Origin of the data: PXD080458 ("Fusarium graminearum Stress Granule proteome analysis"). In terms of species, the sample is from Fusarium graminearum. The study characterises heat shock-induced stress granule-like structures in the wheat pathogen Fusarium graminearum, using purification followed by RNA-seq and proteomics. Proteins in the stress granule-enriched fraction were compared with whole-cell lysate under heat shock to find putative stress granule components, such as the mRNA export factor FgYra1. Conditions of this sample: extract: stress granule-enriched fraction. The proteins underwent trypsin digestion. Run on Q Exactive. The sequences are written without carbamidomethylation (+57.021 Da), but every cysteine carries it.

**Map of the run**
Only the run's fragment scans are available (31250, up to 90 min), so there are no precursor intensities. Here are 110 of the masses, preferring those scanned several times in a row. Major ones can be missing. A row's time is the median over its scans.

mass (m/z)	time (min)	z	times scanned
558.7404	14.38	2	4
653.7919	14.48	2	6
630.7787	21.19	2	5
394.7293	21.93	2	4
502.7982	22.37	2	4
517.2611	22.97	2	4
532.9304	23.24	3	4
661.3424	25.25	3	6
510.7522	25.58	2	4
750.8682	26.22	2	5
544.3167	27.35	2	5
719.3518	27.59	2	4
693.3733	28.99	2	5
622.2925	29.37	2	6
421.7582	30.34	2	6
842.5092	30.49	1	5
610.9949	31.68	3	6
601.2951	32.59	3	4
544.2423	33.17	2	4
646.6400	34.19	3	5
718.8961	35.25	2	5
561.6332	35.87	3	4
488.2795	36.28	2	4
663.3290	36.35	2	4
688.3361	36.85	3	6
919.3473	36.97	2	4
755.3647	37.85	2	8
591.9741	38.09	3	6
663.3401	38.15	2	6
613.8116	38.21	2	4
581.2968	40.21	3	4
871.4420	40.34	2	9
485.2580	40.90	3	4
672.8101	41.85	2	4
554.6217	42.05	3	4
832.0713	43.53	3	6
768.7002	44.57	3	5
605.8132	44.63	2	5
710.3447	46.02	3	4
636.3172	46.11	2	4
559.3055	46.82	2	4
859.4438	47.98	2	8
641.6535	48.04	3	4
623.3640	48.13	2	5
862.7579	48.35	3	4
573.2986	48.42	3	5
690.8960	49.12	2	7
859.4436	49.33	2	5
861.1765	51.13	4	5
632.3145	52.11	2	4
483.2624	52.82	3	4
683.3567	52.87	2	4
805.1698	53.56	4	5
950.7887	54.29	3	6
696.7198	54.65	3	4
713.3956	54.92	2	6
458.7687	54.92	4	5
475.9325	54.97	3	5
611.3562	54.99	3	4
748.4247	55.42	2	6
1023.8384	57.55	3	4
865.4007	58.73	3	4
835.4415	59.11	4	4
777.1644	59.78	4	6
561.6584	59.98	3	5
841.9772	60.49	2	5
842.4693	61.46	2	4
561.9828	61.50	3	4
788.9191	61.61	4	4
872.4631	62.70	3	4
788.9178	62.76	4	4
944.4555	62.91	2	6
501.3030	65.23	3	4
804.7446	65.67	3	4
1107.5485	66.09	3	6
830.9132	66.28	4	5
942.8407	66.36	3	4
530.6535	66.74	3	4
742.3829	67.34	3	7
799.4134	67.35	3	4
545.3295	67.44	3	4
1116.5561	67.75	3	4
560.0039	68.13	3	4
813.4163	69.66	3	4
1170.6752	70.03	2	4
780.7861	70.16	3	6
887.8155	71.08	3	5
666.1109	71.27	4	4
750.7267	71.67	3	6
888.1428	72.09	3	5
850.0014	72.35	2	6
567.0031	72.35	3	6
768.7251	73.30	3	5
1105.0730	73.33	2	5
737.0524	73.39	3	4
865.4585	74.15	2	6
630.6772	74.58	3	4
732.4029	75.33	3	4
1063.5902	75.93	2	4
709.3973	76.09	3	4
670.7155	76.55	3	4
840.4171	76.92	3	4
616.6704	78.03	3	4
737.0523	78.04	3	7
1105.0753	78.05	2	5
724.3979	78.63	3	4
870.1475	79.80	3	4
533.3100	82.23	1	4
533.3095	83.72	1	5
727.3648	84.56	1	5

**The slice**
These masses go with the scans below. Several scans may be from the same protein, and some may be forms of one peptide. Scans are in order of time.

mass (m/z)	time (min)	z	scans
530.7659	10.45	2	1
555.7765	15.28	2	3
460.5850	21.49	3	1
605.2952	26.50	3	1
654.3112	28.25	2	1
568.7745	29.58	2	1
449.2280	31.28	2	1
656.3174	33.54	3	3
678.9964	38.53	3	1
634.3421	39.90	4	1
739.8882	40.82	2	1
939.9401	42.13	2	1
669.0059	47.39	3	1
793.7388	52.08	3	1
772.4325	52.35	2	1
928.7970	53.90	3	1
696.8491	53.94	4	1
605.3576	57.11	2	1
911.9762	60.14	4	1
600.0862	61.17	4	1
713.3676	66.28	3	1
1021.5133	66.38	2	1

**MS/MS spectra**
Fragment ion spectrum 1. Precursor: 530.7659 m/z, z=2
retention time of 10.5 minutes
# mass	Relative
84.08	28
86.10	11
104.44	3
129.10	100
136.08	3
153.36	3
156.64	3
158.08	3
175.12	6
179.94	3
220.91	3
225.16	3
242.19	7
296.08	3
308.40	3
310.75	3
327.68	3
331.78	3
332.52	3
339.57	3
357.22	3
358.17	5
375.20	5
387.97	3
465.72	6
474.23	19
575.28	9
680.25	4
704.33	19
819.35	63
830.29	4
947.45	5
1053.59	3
Peak assignments: y1 (175.12) | y3 (375.20) | y5 (575.28) | y6 (704.33) | y7 (819.35) | y8 (947.45) | y8 2+ (474.23) | b2 (242.19) | b3 (357.22) | y3-NH3 (358.17) | y8-NH3 2+ (465.72) | b2-NH3 (225.16) | imm(K-NH3) (84.08) | imm(L/I) (86.10)
Candidates: {"LKDEAEAER": "secure, 99%"}
Source protein: Ubiquitin-like domain-containing protein (FUG_LOCUS356233, A0A2H3G1L3, Gibberella zeae)

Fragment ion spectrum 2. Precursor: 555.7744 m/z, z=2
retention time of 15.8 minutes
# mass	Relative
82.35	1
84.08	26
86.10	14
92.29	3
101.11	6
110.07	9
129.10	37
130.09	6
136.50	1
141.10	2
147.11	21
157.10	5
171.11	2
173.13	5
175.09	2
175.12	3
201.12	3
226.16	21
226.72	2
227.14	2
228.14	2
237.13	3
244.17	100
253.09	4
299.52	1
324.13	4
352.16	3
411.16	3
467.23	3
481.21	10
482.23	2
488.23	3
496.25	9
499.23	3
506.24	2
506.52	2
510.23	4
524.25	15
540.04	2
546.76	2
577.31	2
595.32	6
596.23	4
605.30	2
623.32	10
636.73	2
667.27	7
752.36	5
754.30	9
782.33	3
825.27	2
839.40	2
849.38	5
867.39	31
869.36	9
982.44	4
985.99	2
Peak assignments: y1 (147.11) | y2 (244.17) | y4 (488.23) | y7 (839.40) | y9 2+ (499.23) | b2 (201.12) | b5 (524.25) | b6 (623.32) | b7 (752.36) | b8 (867.39) | y1-H2O (129.10) | y1-NH3 (130.09) | y2-H2O (226.16) | y2-NH3 (227.14) | b5-H2O (506.24) | b6-H2O (605.30) | b8-H2O (849.38) | a2 (173.13) | a5 (496.25) | a6 (595.32) | int HV (237.13) | int DH (253.09) | int ADH (324.13) | int DHV (352.16) | int SADH (411.16) | int DHVE (481.21) | imm(K-NH3) (84.08) | imm(L/I) (86.10) | imm(K) (101.11) | imm(H) (110.07)
Candidates: {"LSADHVEDPK": "secure, 99%"}
Source protein: Ubiquitin-like domain-containing protein (FUG_LOCUS356233, A0A2H3G1L3, Gibberella zeae)

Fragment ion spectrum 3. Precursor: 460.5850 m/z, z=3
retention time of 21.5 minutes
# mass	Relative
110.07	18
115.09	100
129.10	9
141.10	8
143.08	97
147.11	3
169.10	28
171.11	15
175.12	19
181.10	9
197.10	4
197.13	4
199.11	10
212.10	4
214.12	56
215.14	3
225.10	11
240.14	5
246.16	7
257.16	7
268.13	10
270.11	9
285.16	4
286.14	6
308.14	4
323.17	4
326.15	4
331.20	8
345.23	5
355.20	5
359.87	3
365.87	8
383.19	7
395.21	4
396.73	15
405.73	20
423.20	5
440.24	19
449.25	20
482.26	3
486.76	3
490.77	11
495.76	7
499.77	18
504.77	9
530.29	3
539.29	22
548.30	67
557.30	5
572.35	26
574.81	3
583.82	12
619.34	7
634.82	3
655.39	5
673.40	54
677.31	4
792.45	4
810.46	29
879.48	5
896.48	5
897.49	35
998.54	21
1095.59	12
Peak assignments: y1 (175.12) | y2 (246.16) | y3 (345.23) | y5 (572.35) | y6 (673.40) | y7 (810.46) | y7 2+ (405.73) | y8 (897.49) | y8 2+ (449.25) | y9 (998.54) | y9 2+ (499.77) | y10 (1095.59) | y10 2+ (548.30) | y11 2+ (583.82) | y12 2+ (619.34) | b2 (143.08) | b3 (214.12) | b4 (285.16) | y6-H2O (655.39) | y7-H2O (792.45) | y7-H2O 2+ (396.73) | y8-H2O (879.48) | y8-H2O 2+ (440.24) | y9-H2O 2+ (490.77) | y10-H2O 2+ (539.29) | y11-H2O 2+ (574.81) | a2 (115.09) | a4 (257.16) | int AP-CO (141.10) | int AP (169.10) | int VA (171.11) | int PT-H2O (181.10) | int SH-CO (197.10) | int TL-H2O (197.13) | int PT (199.11) | int TL (215.14) | int SH (225.10) | int AAP (240.14) | int PTS-H2O (268.13) | int PTS (286.14) | int TSH-H2O (308.14) | int TSH (326.15) | int PTSH (423.20) | imm(H) (110.07)
Candidates: {"AAAAPTSHTLNVAR": "secure, 99%"}
Source protein: Cysteine synthase 1 (FUG_LOCUS122076, A0A4U9F8A5, Gibberella zeae)

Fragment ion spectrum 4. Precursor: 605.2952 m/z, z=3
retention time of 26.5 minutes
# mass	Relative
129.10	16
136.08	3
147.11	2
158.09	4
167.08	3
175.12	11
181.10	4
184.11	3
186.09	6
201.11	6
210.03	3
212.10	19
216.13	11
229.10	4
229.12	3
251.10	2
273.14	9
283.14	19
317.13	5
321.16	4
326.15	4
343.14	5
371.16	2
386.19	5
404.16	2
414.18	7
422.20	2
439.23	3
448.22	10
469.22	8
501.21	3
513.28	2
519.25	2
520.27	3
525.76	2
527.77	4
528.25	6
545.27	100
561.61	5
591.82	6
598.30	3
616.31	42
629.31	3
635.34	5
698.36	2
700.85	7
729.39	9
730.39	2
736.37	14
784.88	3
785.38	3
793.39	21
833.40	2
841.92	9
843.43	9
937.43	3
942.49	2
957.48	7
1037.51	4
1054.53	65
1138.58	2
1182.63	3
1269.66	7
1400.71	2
Peak assignments: y1 (175.12) | y4 (448.22) | y5 (545.27) | y5 2+ (273.14) | y6 (616.31) | y7 (729.39) | y8 (843.43) | y9 (957.48) | y10 (1054.53) | y10 2+ (527.77) | y11 (1182.63) | y11 2+ (591.82) | y12 (1269.66) | y12 2+ (635.34) | y13 (1400.71) | y13 2+ (700.85) | y14 2+ (736.37) | y15 2+ (793.39) | y16 2+ (841.92) | y16 3+ (561.61) | b2 (229.10) | b3 (343.14) | b4 (414.18) | y1-NH3 (158.09) | y5-NH3 (528.25) | y6-H2O (598.30) | y10-NH3 (1037.51) | y10-NH3 2+ (519.25) | y15-NH3 2+ (784.88) | a2 (201.11) | a4 (386.19) | int PN-CO (184.11) | int NA (186.09) | int PN (212.10) | int SK (216.13) | int PNA (283.14) | int NAM (317.13) | int PNN (326.15) | int PGSE (371.16) | int NAMS (404.16) | int PNNL (439.23) | int PNAMS (501.21) | int PNAMSK (629.31) | y15-NH3 2+ M+1 (785.38)
Candidates: {"MPNAMSKPNNLAPGSER": "secure, 99%"}
Source protein: Ubiquitin-like domain-containing protein (FUG_LOCUS356233, A0A2H3G1L3, Gibberella zeae)

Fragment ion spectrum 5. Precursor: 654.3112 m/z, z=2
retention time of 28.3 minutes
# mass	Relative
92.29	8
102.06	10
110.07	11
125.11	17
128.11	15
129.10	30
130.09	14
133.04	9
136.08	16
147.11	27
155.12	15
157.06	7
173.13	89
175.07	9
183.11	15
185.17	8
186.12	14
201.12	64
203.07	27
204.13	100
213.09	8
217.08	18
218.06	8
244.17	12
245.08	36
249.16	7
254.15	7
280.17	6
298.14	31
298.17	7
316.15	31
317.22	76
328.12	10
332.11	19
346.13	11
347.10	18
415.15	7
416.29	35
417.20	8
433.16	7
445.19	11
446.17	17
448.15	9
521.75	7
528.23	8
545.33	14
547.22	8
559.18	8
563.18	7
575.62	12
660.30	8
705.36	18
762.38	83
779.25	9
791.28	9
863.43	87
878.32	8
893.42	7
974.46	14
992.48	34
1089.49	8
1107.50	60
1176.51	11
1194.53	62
Peak assignments: y1 (147.11) | y2 (204.13) | y3 (317.22) | y4 (416.29) | y5 (545.33) | y6 (705.36) | y7 (762.38) | y8 (863.43) | y9 (992.48) | y10 (1107.50) | y11 (1194.53) | b2 (201.12) | b3 (316.15) | b4 (445.19) | y1-H2O (129.10) | y1-NH3 (130.09) | y2-H2O (186.12) | y9-H2O (974.46) | y10-H2O (1089.49) | y11-H2O (1176.51) | b2-H2O (183.11) | b3-H2O (298.14) | b5-H2O (528.23) | a2 (173.13) | a4 (417.20) | int SD-CO (175.07) | int SD (203.07) | int DE-CO (217.08) | int GC (218.06) | int DE (245.08) | int DET-H2O (328.12) | int SDE (332.11) | int DET (346.13) | int GCE (347.10) | int SDET (433.16) | int GCEV (446.17) | int ETGC (448.15) | imm(E) (102.06) | imm(C(cam)) (133.04)
Candidates: {"LSDETGCEVLGK": "secure, 99%"}
Source protein: Cysteine synthase 1 (FUG_LOCUS122076, A0A4U9F8A5, Gibberella zeae)

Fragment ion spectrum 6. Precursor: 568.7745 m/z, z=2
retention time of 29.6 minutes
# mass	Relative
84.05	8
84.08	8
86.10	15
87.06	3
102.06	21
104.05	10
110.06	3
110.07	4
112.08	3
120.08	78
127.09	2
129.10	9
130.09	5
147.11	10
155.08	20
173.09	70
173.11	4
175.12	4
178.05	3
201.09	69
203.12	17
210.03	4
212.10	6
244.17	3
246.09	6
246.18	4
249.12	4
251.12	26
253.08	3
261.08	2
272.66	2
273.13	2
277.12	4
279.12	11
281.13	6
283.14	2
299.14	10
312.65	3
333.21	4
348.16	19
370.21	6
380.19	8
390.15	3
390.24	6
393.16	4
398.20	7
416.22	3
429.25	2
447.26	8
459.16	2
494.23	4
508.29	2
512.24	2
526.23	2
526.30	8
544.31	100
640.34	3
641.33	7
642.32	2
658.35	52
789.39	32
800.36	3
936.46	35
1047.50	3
Peak assignments: y1 (147.11) | y2 (246.18) | y3 (333.21) | y4 (390.24) | y5 (447.26) | y6 (544.31) | y6 2+ (272.66) | y7 (658.35) | y8 (789.39) | y9 (936.46) | b2 (201.09) | b3 (348.16) | y1-H2O (129.10) | y1-NH3 (130.09) | y5-H2O (429.25) | y6-H2O (526.30) | y7-H2O (640.34) | y7-NH3 (641.33) | y10-H2O (1047.50) | a2 (173.09) | int PG-CO (127.09) | int PG (155.08) | int NP (212.10) | int MN (246.09) | int EF-CO (249.12) | int FM-CO (251.12) | int EF (277.12) | int FM (279.12) | int PGGS (299.14) | int FMN (393.16) | int PGGSV (398.20) | imm(E-H2O) (84.05) | imm(K-NH3) (84.08) | imm(N) (87.06) | imm(E) (102.06) | imm(M) (104.05) | imm(F) (120.08)
Candidates: {"AEFMNPGGSVK": "secure, 99%"}
Source protein: Cysteine synthase 1 (FUG_LOCUS122076, A0A4U9F8A5, Gibberella zeae)

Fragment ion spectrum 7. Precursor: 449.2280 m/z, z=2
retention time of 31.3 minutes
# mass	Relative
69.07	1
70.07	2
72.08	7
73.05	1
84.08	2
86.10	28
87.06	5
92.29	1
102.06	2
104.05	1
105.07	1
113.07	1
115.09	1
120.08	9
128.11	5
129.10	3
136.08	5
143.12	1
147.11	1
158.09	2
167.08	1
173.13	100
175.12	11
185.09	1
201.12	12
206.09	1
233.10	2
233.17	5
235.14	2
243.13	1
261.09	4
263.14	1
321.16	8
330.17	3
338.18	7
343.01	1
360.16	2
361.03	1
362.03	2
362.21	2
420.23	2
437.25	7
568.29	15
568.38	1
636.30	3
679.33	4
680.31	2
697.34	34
Peak assignments: y1 (175.12) | y2 (338.18) | y3 (437.25) | y4 (568.29) | y5 (697.34) | b2 (201.12) | b3 (330.17) | y1-NH3 (158.09) | y2-NH3 (321.16) | y3-NH3 (420.23) | y5-H2O (679.33) | y5-NH3 (680.31) | a2 (173.13) | int EM-CO (233.10) | int VY-CO (235.14) | int IE (243.13) | int EM (261.09) | int VY (263.14) | int EMV (360.16) | imm(V) (72.08) | imm(L/I) (86.10) | imm(E) (102.06) | imm(M) (104.05) | imm(Y) (136.08)
Candidates: {"SIEMVYR": "secure, 99%"}
Source protein: Cysteine synthase 1 (FUG_LOCUS122076, A0A4U9F8A5, Gibberella zeae)

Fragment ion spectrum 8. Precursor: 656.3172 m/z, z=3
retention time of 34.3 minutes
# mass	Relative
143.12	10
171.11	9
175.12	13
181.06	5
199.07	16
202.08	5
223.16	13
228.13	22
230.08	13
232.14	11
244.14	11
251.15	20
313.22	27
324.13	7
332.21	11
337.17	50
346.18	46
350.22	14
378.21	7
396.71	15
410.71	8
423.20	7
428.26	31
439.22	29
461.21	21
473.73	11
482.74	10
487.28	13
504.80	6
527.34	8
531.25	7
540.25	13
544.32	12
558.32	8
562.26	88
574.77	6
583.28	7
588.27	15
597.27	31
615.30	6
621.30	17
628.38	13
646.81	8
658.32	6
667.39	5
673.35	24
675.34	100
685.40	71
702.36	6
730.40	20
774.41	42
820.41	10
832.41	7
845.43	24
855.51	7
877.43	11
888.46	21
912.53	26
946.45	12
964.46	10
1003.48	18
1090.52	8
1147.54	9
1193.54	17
Peak assignments: -
Candidates: no confident match

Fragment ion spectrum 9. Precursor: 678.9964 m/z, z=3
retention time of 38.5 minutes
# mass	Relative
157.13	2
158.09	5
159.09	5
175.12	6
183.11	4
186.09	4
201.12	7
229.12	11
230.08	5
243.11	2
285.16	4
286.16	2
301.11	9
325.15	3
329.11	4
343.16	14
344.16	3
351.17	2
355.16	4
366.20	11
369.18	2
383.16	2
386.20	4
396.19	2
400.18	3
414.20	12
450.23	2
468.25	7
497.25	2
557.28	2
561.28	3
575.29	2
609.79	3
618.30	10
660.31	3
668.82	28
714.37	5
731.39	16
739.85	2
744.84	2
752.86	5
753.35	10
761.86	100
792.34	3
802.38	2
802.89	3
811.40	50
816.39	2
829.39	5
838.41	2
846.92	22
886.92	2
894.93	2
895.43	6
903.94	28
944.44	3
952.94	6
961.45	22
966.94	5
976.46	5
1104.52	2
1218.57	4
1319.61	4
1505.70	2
Peak assignments: y1 (175.12) | y6 (731.39) | y6 2+ (366.20) | y8 2+ (497.25) | y9 2+ (561.28) | y10 2+ (618.30) | y11 2+ (668.82) | y12 2+ (761.86) | y13 2+ (811.40) | y14 2+ (846.92) | y15 2+ (903.94) | y16 2+ (961.45) | b2 (229.12) | b3 (343.16) | b4 (414.20) | y1-NH3 (158.09) | y6-NH3 (714.37) | y7-NH3 (829.39) | y8-NH3 (976.46) | y9-NH3 (1104.52) | y10-NH3 (1218.57) | y10-NH3 2+ (609.79) | y11-NH3 (1319.61) | y11-NH3 2+ (660.31) | y12-NH3 (1505.70) | y12-H2O 2+ (752.86) | y12-NH3 2+ (753.35) | y13-NH3 2+ (802.89) | y14-NH3 2+ (838.41) | y15-H2O 2+ (894.93) | y15-NH3 2+ (895.43) | y16-NH3 2+ (952.94) | b3-H2O (325.15) | b4-H2O (396.19) | a2 (201.12) | a4 (386.20) | int NA (186.09) | int DN (230.08) | int NQ (243.11) | int NAV (285.16) | int VW (286.16) | int DNA (301.11) | int TNQ (344.16) | int DNAV (400.18) | imm(W) (159.09)
Candidates: {"LDNAVWTNQFDNTANRR": "secure, 99%"}
Source protein: Cysteine synthase 1 (FUG_LOCUS122076, A0A4U9F8A5, Gibberella zeae)

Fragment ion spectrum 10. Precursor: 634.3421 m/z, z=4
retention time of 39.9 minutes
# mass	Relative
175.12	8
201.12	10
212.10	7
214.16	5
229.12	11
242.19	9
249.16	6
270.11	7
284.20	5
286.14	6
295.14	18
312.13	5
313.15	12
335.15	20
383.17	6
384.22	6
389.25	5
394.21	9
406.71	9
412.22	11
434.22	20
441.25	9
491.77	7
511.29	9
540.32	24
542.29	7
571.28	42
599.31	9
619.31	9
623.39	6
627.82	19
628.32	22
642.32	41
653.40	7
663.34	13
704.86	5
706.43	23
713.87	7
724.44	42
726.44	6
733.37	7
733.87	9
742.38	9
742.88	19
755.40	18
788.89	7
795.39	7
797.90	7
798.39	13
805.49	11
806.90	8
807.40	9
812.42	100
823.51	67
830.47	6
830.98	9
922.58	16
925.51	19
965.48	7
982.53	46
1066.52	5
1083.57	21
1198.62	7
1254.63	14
Peak assignments: y1 (175.12) | y2 (335.15) | y3 (434.22) | y4 (571.28) | y4 2+ (286.14) | y5 (642.32) | y6 (755.40) | y7 (812.42) | y7 2+ (406.71) | y8 (925.51) | y9 (982.53) | y9 2+ (491.77) | y10 (1083.57) | y10 2+ (542.29) | y11 2+ (599.31) | y12 (1254.63) | y12 2+ (627.82) | y13 2+ (663.34) | y14 2+ (713.87) | y15 2+ (742.38) | y16 2+ (806.90) | b3 (284.20) | b7 (623.39) | b8 (724.44) | b9 (823.51) | b10 (922.58) | y5-NH3 2+ (313.15) | y7-NH3 (795.39) | y12-NH3 2+ (619.31) | y14-H2O 2+ (704.86) | y15-H2O 2+ (733.37) | y15-NH3 2+ (733.87) | y16-H2O 2+ (797.90) | y16-NH3 2+ (798.39) | b8-H2O (706.43) | b9-H2O (805.49) | int TV (201.12) | int PGG (212.10) | int VE (229.12) | int LK (242.19) | int PGGTV (412.22) | int PGGTVV (511.29) | y12 2+ M+1 (628.32) | y16 2+ M+1 (807.40)
Candidates: {"GLLKPGGTVVEGTAGNTGIGLAHVCR": "secure, 99%"}
Source protein: Cysteine synthase 1 (FUG_LOCUS122076, A0A4U9F8A5, Gibberella zeae)

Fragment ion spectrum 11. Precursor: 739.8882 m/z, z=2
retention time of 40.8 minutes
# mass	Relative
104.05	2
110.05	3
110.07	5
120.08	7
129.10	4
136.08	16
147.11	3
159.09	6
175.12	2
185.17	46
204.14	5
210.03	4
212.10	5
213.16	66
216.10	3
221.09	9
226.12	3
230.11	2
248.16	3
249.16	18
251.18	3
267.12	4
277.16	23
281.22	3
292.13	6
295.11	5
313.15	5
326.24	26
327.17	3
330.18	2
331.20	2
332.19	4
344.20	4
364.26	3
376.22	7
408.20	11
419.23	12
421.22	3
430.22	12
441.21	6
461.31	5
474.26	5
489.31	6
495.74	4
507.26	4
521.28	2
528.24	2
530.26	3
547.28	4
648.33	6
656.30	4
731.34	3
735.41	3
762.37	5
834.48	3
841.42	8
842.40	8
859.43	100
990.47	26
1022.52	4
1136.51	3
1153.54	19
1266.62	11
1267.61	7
Peak assignments: y1 (147.11) | y2 (204.14) | y3 (332.19) | y4 (419.23) | y5 (547.28) | y6 (648.33) | y7 (762.37) | y8 (859.43) | y8 2+ (430.22) | y9 (990.47) | y9 2+ (495.74) | y10 (1153.54) | y11 (1266.62) | b2 (213.16) | b3 (326.24) | b4 (489.31) | y1-H2O (129.10) | y5-NH3 (530.26) | y8-H2O (841.42) | y8-NH3 (842.40) | y10-NH3 (1136.51) | a2 (185.17) | a4 (461.31) | int PN (212.10) | int NT (216.10) | int TQ (230.11) | int IY-CO (249.16) | int YM-CO (267.12) | int IY (277.16) | int YM (295.11) | int PNT (313.15) | int VIY (376.22) | int IYM (408.20) | int PNTQ (441.21) | int VIYM (507.26) | int PNTQS (528.24) | int PNTQSQ (656.30) | imm(M) (104.05) | imm(Y) (136.08)
Candidates: {"LVIYMPNTQSQGK": "secure, 99%"}
Source protein: Cysteine synthase 1 (FUG_LOCUS122076, A0A4U9F8A5, Gibberella zeae)

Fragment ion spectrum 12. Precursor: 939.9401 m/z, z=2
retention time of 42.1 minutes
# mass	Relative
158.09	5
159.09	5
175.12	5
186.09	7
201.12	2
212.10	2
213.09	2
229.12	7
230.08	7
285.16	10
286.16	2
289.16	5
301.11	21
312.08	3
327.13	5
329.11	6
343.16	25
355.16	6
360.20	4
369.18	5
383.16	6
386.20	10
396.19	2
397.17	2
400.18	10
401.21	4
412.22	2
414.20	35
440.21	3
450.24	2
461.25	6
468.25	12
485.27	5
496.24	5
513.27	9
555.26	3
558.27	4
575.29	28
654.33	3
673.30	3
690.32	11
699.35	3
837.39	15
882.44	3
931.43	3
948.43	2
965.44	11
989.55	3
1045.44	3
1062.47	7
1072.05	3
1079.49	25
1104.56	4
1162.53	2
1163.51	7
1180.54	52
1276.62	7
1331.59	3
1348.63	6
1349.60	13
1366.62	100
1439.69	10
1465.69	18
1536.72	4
Against scan 9, the neutral mass is about 156.10 Da lighter. The peaks in common include that scan's b2, b3, b4 and y1. Shifted by that mass: that scan's y6 to 575.29 (y5 here).
Peak assignments: y1 (175.12) | y2 (289.16) | y3 (360.20) | y4 (461.25) | y5 (575.29) | y6 (690.32) | y7 (837.39) | y8 (965.44) | y9 (1079.49) | y10 (1180.54) | y11 (1366.62) | y12 (1465.69) | y13 (1536.72) | b2 (229.12) | b3 (343.16) | b4 (414.20) | b5 (513.27) | b6 (699.35) | y1-NH3 (158.09) | y5-NH3 (558.27) | y6-NH3 (673.30) | y9-NH3 (1062.47) | y10-H2O (1162.53) | y10-NH3 (1163.51) | y11-NH3 (1349.60) | b4-H2O (396.19) | b4-NH3 (397.17) | b5-NH3 (496.24) | a2 (201.12) | a4 (386.20) | a5 (485.27) | prec-NH3 2+ (931.43) | int NA (186.09) | int DN (230.08) | int NAV (285.16) | int VW (286.16) | int DNA (301.11) | int DNAV (400.18) | imm(W) (159.09)
Candidates: {"LDNAVWTNQFDNTANR": "secure, 99%"}
Source protein: Cysteine synthase 1 (FUG_LOCUS122076, A0A4U9F8A5, Gibberella zeae)

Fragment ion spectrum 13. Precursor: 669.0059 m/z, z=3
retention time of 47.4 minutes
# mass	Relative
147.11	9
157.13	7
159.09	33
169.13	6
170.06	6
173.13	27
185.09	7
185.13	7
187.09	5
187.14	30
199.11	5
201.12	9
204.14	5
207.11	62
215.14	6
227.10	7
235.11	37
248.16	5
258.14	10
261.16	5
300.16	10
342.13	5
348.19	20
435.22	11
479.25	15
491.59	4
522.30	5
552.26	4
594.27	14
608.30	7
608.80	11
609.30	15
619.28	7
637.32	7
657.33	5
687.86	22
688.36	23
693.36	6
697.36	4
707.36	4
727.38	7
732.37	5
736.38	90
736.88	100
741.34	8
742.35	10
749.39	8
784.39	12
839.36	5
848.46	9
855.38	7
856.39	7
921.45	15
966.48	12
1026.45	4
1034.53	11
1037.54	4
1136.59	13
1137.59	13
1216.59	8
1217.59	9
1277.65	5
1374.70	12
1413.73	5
Peak assignments: y1 (147.11) | y2 (204.14) | y3 (261.16) | y5 (435.22) | y7 (697.36) | y8 (784.39) | y9 (921.45) | y10 (1034.53) | y13 (1277.65) | y14 (1374.70) | y14 2+ (687.86) | y15 2+ (736.38) | b2 (235.11) | b3 (348.19) | y15-H2O 2+ (727.38) | a2 (207.11) | int LAD (300.16) | y14 2+ M+1 (688.36) | y15 2+ M+1 (736.88)
Candidates: {"SFLADPPGSVLHSYVSSGGK": "secure, 99%"}
Source protein: Cysteine synthase 1 (FUG_LOCUS122076, A0A4U9F8A5, Gibberella zeae)

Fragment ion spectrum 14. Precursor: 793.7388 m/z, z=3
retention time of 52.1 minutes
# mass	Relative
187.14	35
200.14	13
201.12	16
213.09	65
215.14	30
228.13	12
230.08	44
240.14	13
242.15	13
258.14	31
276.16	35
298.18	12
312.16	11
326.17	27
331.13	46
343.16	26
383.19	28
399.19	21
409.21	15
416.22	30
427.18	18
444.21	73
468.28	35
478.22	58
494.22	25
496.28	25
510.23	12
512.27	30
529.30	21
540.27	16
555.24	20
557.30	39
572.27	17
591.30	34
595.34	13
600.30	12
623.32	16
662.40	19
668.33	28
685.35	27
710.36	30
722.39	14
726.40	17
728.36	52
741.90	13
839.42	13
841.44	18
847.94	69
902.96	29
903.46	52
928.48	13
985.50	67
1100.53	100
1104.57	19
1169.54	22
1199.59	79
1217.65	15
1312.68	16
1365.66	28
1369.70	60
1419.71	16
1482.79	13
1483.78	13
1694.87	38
Peak assignments: y2 (276.16) | y4 (478.22) | y5 (591.30) | y6 (728.36) | y7 (841.44) | y8 (928.48) | y9 (985.50) | y10 (1100.53) | y11 (1199.59) | y11 2+ (600.30) | y12 (1312.68) | y13 (1369.70) | y14 (1482.79) | y14 2+ (741.90) | y16 (1694.87) | y16 2+ (847.94) | b2 (215.14) | b4 (444.21) | b5 (557.30) | b6 (685.35) | y2-H2O (258.14) | y16-NH3 2+ (839.42) | y17-H2O 2+ (902.96) | y17-NH3 2+ (903.46) | b3-H2O (312.16) | b4-NH3 (427.18) | b5-NH3 (540.27) | b6-NH3 (668.33) | a2 (187.14) | a4 (416.22) | a5 (529.30) | int NL-CO (200.14) | int SL (201.12) | int PD (213.09) | int NL (228.13) | int DN (230.08) | int LQ (242.15) | int PDI (326.17) | int TDN (331.13) | int DNL (343.16) | int PDIG (383.19) | int PDIGL (496.28)
Candidates: {"ITDNLQPDIGLVDGSLHISDEK": "secure, 99%"}
Source protein: Cysteine synthase 1 (FUG_LOCUS122076, A0A4U9F8A5, Gibberella zeae)

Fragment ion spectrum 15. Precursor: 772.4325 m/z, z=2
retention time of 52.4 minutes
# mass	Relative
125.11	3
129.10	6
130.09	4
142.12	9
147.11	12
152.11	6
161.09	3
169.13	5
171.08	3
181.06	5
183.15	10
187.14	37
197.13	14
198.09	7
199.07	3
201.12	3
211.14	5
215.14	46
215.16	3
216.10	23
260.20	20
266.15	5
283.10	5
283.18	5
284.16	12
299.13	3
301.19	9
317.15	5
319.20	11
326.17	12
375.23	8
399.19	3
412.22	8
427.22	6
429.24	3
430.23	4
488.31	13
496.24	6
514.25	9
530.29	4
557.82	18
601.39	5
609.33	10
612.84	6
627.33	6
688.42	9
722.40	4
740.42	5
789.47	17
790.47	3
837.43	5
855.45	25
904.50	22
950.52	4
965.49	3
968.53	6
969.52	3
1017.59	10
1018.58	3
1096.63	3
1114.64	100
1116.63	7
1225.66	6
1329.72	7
Peak assignments: y1 (147.11) | y2 (260.20) | y3 (375.23) | y4 (488.31) | y5 (601.39) | y6 (688.42) | y7 (789.47) | y8 (904.50) | y9 (1017.59) | y10 (1114.64) | y10 2+ (557.82) | y12 (1329.72) | b2 (215.14) | b4 (430.23) | y1-H2O (129.10) | y1-NH3 (130.09) | y10-H2O (1096.63) | y11-NH3 (1225.66) | y11-H2O 2+ (612.84) | b2-H2O (197.13) | b3-H2O (284.16) | b4-H2O (412.22) | a2 (187.14) | int PL-CO (183.15) | int SQ-H2O (198.09) | int SI (201.12) | int PL (211.14) | int SQ (216.10) | int TSQ-H2O (299.13) | int TSQ (317.15) | int PLD (326.17) | int PLDT (427.22) | int SILD (429.24) | int PLDTS (514.25) | int PLDTSI (627.33)
Candidates: {"LTSQPLDTSILDIK": "secure, 99%"}
Source protein: Ubiquitin-like domain-containing protein (FUG_LOCUS356233, A0A2H3G1L3, Gibberella zeae)

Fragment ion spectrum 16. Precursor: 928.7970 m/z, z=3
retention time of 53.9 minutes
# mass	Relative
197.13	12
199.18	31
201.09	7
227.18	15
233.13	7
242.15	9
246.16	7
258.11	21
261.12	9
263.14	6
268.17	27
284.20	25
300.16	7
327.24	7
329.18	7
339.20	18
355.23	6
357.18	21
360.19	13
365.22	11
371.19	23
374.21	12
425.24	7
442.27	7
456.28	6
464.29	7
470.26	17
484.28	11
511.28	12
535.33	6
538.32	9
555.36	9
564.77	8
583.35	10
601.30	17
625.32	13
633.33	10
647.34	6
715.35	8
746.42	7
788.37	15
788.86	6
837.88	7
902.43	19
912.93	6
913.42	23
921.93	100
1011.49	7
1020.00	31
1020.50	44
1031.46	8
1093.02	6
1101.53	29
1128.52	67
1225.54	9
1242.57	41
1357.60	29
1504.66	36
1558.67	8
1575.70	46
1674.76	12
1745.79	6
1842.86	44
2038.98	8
Peak assignments: y2 (246.16) | y3 (374.21) | y4 (511.28) | y5 (625.32) | y6 (788.37) | y7 (902.43) | y8 (1031.46) | y9 (1128.52) | y9 2+ (564.77) | y10 (1242.57) | y11 (1357.60) | y12 (1504.66) | y13 (1575.70) | y14 (1674.76) | y14 2+ (837.88) | y15 (1745.79) | y16 (1842.86) | y16 2+ (921.93) | y18 (2038.98) | y18 2+ (1020.00) | y19 2+ (1101.53) | b2 (227.18) | b3 (284.20) | b4 (355.23) | b5 (484.28) | b6 (583.35) | b7 (746.42) | y10-NH3 (1225.54) | y13-NH3 (1558.67) | y16-H2O 2+ (912.93) | y16-NH3 2+ (913.42) | y18-NH3 2+ (1011.49) | y19-NH3 2+ (1093.02) | a2 (199.18) | a4 (327.24) | a5 (456.28) | int PV (197.13) | int AE (201.09) | int YP-CO (233.13) | int LGA (242.15) | int GAE (258.11) | int YP (261.12) | int VY (263.14) | int VPA (268.17) | int AEV (300.16) | int PAVA (339.20) | int GAEV (357.18) | int VYP (360.19) | int PVPA (365.22) | int LGAE (371.19) | int PVPAVA (535.33) | int PAVAFD (601.30) | y18 2+ M+1 (1020.50)
Candidates: {"LLGAEVYPVPAVAFDNPENYNHQAR": "secure, 99%"}
Source protein: Cysteine synthase 1 (FUG_LOCUS122076, A0A4U9F8A5, Gibberella zeae)

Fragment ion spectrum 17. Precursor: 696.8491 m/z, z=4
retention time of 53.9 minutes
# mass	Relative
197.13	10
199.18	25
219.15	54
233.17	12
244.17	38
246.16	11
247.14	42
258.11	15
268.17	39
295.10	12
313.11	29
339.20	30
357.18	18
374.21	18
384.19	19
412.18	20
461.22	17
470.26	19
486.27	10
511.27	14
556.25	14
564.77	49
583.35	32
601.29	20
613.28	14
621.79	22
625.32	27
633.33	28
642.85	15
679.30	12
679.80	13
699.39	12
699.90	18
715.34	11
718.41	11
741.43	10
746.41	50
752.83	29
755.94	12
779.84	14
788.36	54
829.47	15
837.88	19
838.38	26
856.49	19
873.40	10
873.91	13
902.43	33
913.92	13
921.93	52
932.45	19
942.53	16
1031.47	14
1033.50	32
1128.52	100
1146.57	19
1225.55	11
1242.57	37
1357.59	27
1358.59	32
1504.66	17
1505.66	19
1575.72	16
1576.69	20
The same neutral mass as scan 16, at another charge and at about the same time. The peaks in common include that scan's y8, y9, y9 2+, y10, y11, y12, y14 2+ and y16 2+.
Peak assignments: y2 (246.16) | y3 (374.21) | y4 (511.27) | y5 (625.32) | y7 (902.43) | y8 (1031.47) | y9 (1128.52) | y9 2+ (564.77) | y10 (1242.57) | y10 2+ (621.79) | y11 (1357.59) | y11 2+ (679.30) | y12 (1504.66) | y12 2+ (752.83) | y13 2+ (788.36) | y14 2+ (837.88) | y15 2+ (873.40) | y16 2+ (921.93) | b6 (583.35) | b7 (746.41) | b9 (942.53) | y9-NH3 2+ (556.25) | y10-NH3 2+ (613.28) | y13-NH3 2+ (779.84) | a2 (199.18) | a7 (718.41) | int PV (197.13) | int GAE (258.11) | int VPA (268.17) | int PAVA (339.20) | int GAEV (357.18) | int PAVAF (486.27) | y11 2+ M+1 (679.80) | y14 2+ M+1 (838.38) | y15 2+ M+1 (873.91) | y11 M+1 (1358.59) | y12 M+1 (1505.66)
Candidates: {"LLGAEVYPVPAVAFDNPENYNHQAR": "secure, 99%"}
Source protein: Cysteine synthase 1 (FUG_LOCUS122076, A0A4U9F8A5, Gibberella zeae)

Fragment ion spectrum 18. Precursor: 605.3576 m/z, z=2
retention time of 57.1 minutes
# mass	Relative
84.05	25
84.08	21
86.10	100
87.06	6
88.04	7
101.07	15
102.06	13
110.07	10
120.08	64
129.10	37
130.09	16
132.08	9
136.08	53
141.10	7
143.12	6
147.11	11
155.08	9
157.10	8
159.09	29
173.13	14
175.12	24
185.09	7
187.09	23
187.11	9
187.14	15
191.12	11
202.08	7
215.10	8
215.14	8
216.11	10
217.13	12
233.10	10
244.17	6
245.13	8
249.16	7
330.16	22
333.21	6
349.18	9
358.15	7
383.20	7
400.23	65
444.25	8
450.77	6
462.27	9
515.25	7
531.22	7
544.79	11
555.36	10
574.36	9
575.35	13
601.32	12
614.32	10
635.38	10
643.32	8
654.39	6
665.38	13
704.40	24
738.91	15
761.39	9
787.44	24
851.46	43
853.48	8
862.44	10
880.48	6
Peak assignments: -
Candidates: unidentified

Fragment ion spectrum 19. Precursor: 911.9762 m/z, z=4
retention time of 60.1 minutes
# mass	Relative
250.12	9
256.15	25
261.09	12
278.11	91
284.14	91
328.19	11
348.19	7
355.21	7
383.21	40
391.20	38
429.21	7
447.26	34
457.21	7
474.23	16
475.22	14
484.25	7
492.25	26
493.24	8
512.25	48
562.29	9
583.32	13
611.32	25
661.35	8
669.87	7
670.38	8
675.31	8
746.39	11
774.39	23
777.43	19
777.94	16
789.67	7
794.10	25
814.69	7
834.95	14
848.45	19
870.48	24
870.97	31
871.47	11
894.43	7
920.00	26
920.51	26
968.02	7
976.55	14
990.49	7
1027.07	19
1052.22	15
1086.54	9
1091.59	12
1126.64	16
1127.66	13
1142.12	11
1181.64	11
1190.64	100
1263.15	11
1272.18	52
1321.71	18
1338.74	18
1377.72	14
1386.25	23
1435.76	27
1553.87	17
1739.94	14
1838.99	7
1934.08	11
Peak assignments: y4 (348.19) | y5 (447.26) | y6 (562.29) | y7 (661.35) | y13 (1338.74) | y13 2+ (669.87) | y15 (1553.87) | y15 2+ (777.43) | y16 2+ (834.95) | y17 (1739.94) | y17 2+ (870.48) | y18 (1838.99) | y18 2+ (920.00) | y19 2+ (976.55) | y20 2+ (1027.07) | y21 2+ (1091.59) | y22 2+ (1142.12) | y23 2+ (1190.64) | y23 3+ (794.10) | y24 2+ (1272.18) | y24 3+ (848.45) | y25 2+ (1321.71) | y26 2+ (1386.25) | y27 2+ (1435.76) | b2 (278.11) | b3 (391.20) | b4 (492.25) | y19-H2O (1934.08) | y19-NH3 2+ (968.02) | y23-H2O 2+ (1181.64) | y24-H2O 2+ (1263.15) | b2-NH3 (261.09) | b4-H2O (474.23) | b4-NH3 (475.22) | a2 (250.12) | int PW-CO (256.15) | int PW (284.14) | int VEV (328.19) | int PWV (383.21) | int PWVE (512.25) | int PWVEV (611.32) | int PWVEVY (774.39) | y13 2+ M+1 (670.38) | y17 2+ M+1 (870.97)
Candidates: {"YNLTPWVEVYPTETLVADSKPDRPLVVDVGGSK": "secure, 99%"}
Source protein: O-methyltransferase C-terminal domain-containing protein (MDCFG202_LOCUS170841, A0A2H3H5G9, Gibberella zeae)

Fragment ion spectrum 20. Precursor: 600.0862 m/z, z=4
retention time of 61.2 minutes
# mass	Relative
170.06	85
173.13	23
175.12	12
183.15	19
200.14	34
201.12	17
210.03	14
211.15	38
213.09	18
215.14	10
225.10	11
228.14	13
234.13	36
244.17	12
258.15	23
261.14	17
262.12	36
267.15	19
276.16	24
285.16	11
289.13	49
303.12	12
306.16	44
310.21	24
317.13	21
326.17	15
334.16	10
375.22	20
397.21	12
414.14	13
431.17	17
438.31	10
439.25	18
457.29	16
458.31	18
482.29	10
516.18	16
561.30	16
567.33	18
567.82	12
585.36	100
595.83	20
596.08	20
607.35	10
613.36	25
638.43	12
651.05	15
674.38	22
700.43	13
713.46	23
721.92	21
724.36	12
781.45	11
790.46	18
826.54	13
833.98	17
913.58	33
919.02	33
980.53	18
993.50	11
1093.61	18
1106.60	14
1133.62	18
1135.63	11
Peak assignments: y2 (276.16) | y3 (375.22) | y5 (585.36) | y6 (713.46) | y7 (826.54) | y8 (913.58) | y8 2+ (457.29) | y13 2+ (721.92) | y14 2+ (790.46) | y15 2+ (833.98) | y17 2+ (919.02) | b2 (334.16) | y2-H2O (258.15) | y11-NH3 2+ (613.36) | y14-H2O 2+ (781.45) | b3-NH3 (431.17) | a2 (306.16) | prec-NH3 4+ (595.83) | int NIG (285.16) | int PLV (310.21) | int KPLV (438.31) | int PLVE (439.25) | prec-NH3 4+ M+1 (596.08)
Candidates: {"WFNIGLSHSLESLSLKPLVEK": "secure, 99%"}
Source protein: Secondary metabolism regulator laeA (laeA, I1RAW4, Gibberella zeae)

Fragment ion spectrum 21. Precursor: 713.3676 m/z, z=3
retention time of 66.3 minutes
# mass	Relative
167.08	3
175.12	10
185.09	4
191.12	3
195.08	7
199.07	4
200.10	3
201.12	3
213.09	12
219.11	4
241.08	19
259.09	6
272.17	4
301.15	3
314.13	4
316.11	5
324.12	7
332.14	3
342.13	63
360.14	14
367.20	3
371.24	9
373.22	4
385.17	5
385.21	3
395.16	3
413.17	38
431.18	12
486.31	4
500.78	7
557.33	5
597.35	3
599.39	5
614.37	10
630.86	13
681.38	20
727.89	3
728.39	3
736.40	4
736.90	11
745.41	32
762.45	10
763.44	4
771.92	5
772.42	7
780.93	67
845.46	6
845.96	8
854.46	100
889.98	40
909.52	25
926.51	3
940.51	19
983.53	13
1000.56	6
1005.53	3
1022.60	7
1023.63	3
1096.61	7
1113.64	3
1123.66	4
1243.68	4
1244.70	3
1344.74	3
Peak assignments: y1 (175.12) | y3 (371.24) | y5 (614.37) | y9 (1000.56) | y9 2+ (500.78) | y10 (1113.64) | y10 2+ (557.33) | y11 2+ (630.86) | y12 2+ (681.38) | y13 2+ (745.41) | y14 2+ (780.93) | y15 2+ (854.46) | y16 2+ (889.98) | y17 2+ (940.51) | b2 (259.09) | b3 (360.14) | b4 (431.18) | y5-NH3 (597.35) | y8-NH3 (926.51) | y9-NH3 (983.53) | y10-NH3 (1096.61) | y11-NH3 (1243.68) | y12-NH3 (1344.74) | y13-H2O 2+ (736.40) | y13-NH3 2+ (736.90) | y14-H2O 2+ (771.92) | y14-NH3 2+ (772.42) | y15-H2O 2+ (845.46) | y15-NH3 2+ (845.96) | b2-H2O (241.08) | b3-H2O (342.13) | b4-H2O (413.17) | a3 (332.14) | int AF-CO (191.12) | int AQ (200.10) | int AF (219.11) | int AQT (301.15)
Candidates: {"[+42.0106]-SETAFAQTFLGSLESRPVR": "secure, 99%"}
Source protein: Ubiquitin-like domain-containing protein (FUG_LOCUS356233, A0A2H3G1L3, Gibberella zeae)
Likely interfering peptide: LSTTIFYLLTPR, 2+, precursor 712.91. Ions: b2 (201.12) | y2 (272.17) | y3 (373.22) | y4 (486.31) | y5 (599.39) | y6 (762.45) | y7 (909.52) | y8 (1022.60) | y9 (1123.66)

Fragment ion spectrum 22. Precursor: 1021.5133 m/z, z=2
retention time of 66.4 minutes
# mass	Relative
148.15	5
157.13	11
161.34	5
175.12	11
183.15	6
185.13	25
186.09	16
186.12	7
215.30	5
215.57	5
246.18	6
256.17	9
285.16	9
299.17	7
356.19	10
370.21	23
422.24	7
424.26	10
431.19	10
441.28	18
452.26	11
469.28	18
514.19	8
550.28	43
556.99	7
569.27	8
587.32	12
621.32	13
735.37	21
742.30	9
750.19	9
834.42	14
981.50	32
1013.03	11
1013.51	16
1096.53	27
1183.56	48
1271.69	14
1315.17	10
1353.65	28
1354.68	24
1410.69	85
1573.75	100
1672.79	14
Peak assignments: y1 (175.12) | y4 (550.28) | y5 (621.32) | y6 (735.37) | y7 (834.42) | y8 (981.50) | y9 (1096.53) | y10 (1183.56) | y12 (1353.65) | y13 (1410.69) | y14 (1573.75) | y15 (1672.79) | b2 (185.13) | b3 (256.17) | b4 (370.21) | b5 (469.28) | b5-NH3 (452.26) | a2 (157.13) | a5 (441.28) | int AN (186.09) | int ANV (285.16) | int LAN (299.17)
Candidates: {"ALANVYGGLSDFVNAPMFR": "secure, 99%"}
Source protein: O-methyltransferase C-terminal domain-containing protein (MDCFG202_LOCUS170841, A0A2H3H5G9, Gibberella zeae)

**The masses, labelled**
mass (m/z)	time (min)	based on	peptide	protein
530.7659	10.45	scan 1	LKDEAEAER	Ubiquitin-like domain-containing protein (A0A2H3G1L3)
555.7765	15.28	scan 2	LSADHVEDPK	Ubiquitin-like domain-containing protein (A0A2H3G1L3)
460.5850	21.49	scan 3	AAAAPTSHTLNVAR	Cysteine synthase 1 (A0A4U9F8A5)
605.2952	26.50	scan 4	MPNAMSKPNNLAPGSER	Ubiquitin-like domain-containing protein (A0A2H3G1L3)
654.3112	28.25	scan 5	LSDETGCEVLGK	Cysteine synthase 1 (A0A4U9F8A5)
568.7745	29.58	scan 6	AEFMNPGGSVK	Cysteine synthase 1 (A0A4U9F8A5)
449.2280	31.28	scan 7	SIEMVYR	Cysteine synthase 1 (A0A4U9F8A5)
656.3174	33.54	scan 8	not assigned	-
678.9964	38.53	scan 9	LDNAVWTNQFDNTANRR	Cysteine synthase 1 (A0A4U9F8A5)
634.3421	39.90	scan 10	GLLKPGGTVVEGTAGNTGIGLAHVCR	Cysteine synthase 1 (A0A4U9F8A5)
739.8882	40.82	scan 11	LVIYMPNTQSQGK	Cysteine synthase 1 (A0A4U9F8A5)
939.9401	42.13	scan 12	LDNAVWTNQFDNTANR	Cysteine synthase 1 (A0A4U9F8A5)
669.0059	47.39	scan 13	SFLADPPGSVLHSYVSSGGK	Cysteine synthase 1 (A0A4U9F8A5)
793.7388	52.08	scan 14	ITDNLQPDIGLVDGSLHISDEK	Cysteine synthase 1 (A0A4U9F8A5)
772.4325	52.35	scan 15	LTSQPLDTSILDIK	Ubiquitin-like domain-containing protein (A0A2H3G1L3)
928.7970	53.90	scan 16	LLGAEVYPVPAVAFDNPENYNHQAR	Cysteine synthase 1 (A0A4U9F8A5)
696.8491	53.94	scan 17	LLGAEVYPVPAVAFDNPENYNHQAR	Cysteine synthase 1 (A0A4U9F8A5)
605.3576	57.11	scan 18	not assigned	-
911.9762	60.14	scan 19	YNLTPWVEVYPTETLVADSKPDRPLVVDVGGSK	O-methyltransferase C-terminal domain-containing protein (A0A2H3H5G9)
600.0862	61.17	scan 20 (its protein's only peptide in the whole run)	WFNIGLSHSLESLSLKPLVEK	laeA (rests on one peptide)
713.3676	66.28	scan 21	[+42.0106]-SETAFAQTFLGSLESRPVR	Ubiquitin-like domain-containing protein (A0A2H3G1L3)
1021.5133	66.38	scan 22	ALANVYGGLSDFVNAPMFR	O-methyltransferase C-terminal domain-containing protein (A0A2H3H5G9)

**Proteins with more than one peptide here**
- Scans 1, 2, 4, 15 and 21: 5 peptides of Ubiquitin-like domain-containing protein (FUG_LOCUS356233, A0A2H3G1L3, Gibberella zeae). These scans cover residues 2-30, 43-59, 77-90 and 179-187 of its 203 residues.
- Scans 3, 5, 6, 7, 9, 10, 11, 12, 13, 14, 16 and 17: 11 peptides of Cysteine synthase 1 (FUG_LOCUS122076, A0A4U9F8A5, Gibberella zeae). These scans cover residues 16-29, 52-74, 89-114, 120-132, 138-162, 168-184, 232-251 and 269-297 of its 371 residues.
- Scans 19 and 22: 2 peptides of O-methyltransferase C-terminal domain-containing protein (MDCFG202_LOCUS170841, A0A2H3H5G9, Gibberella zeae). These scans cover residues 131-149 and 205-237 of its 397 residues.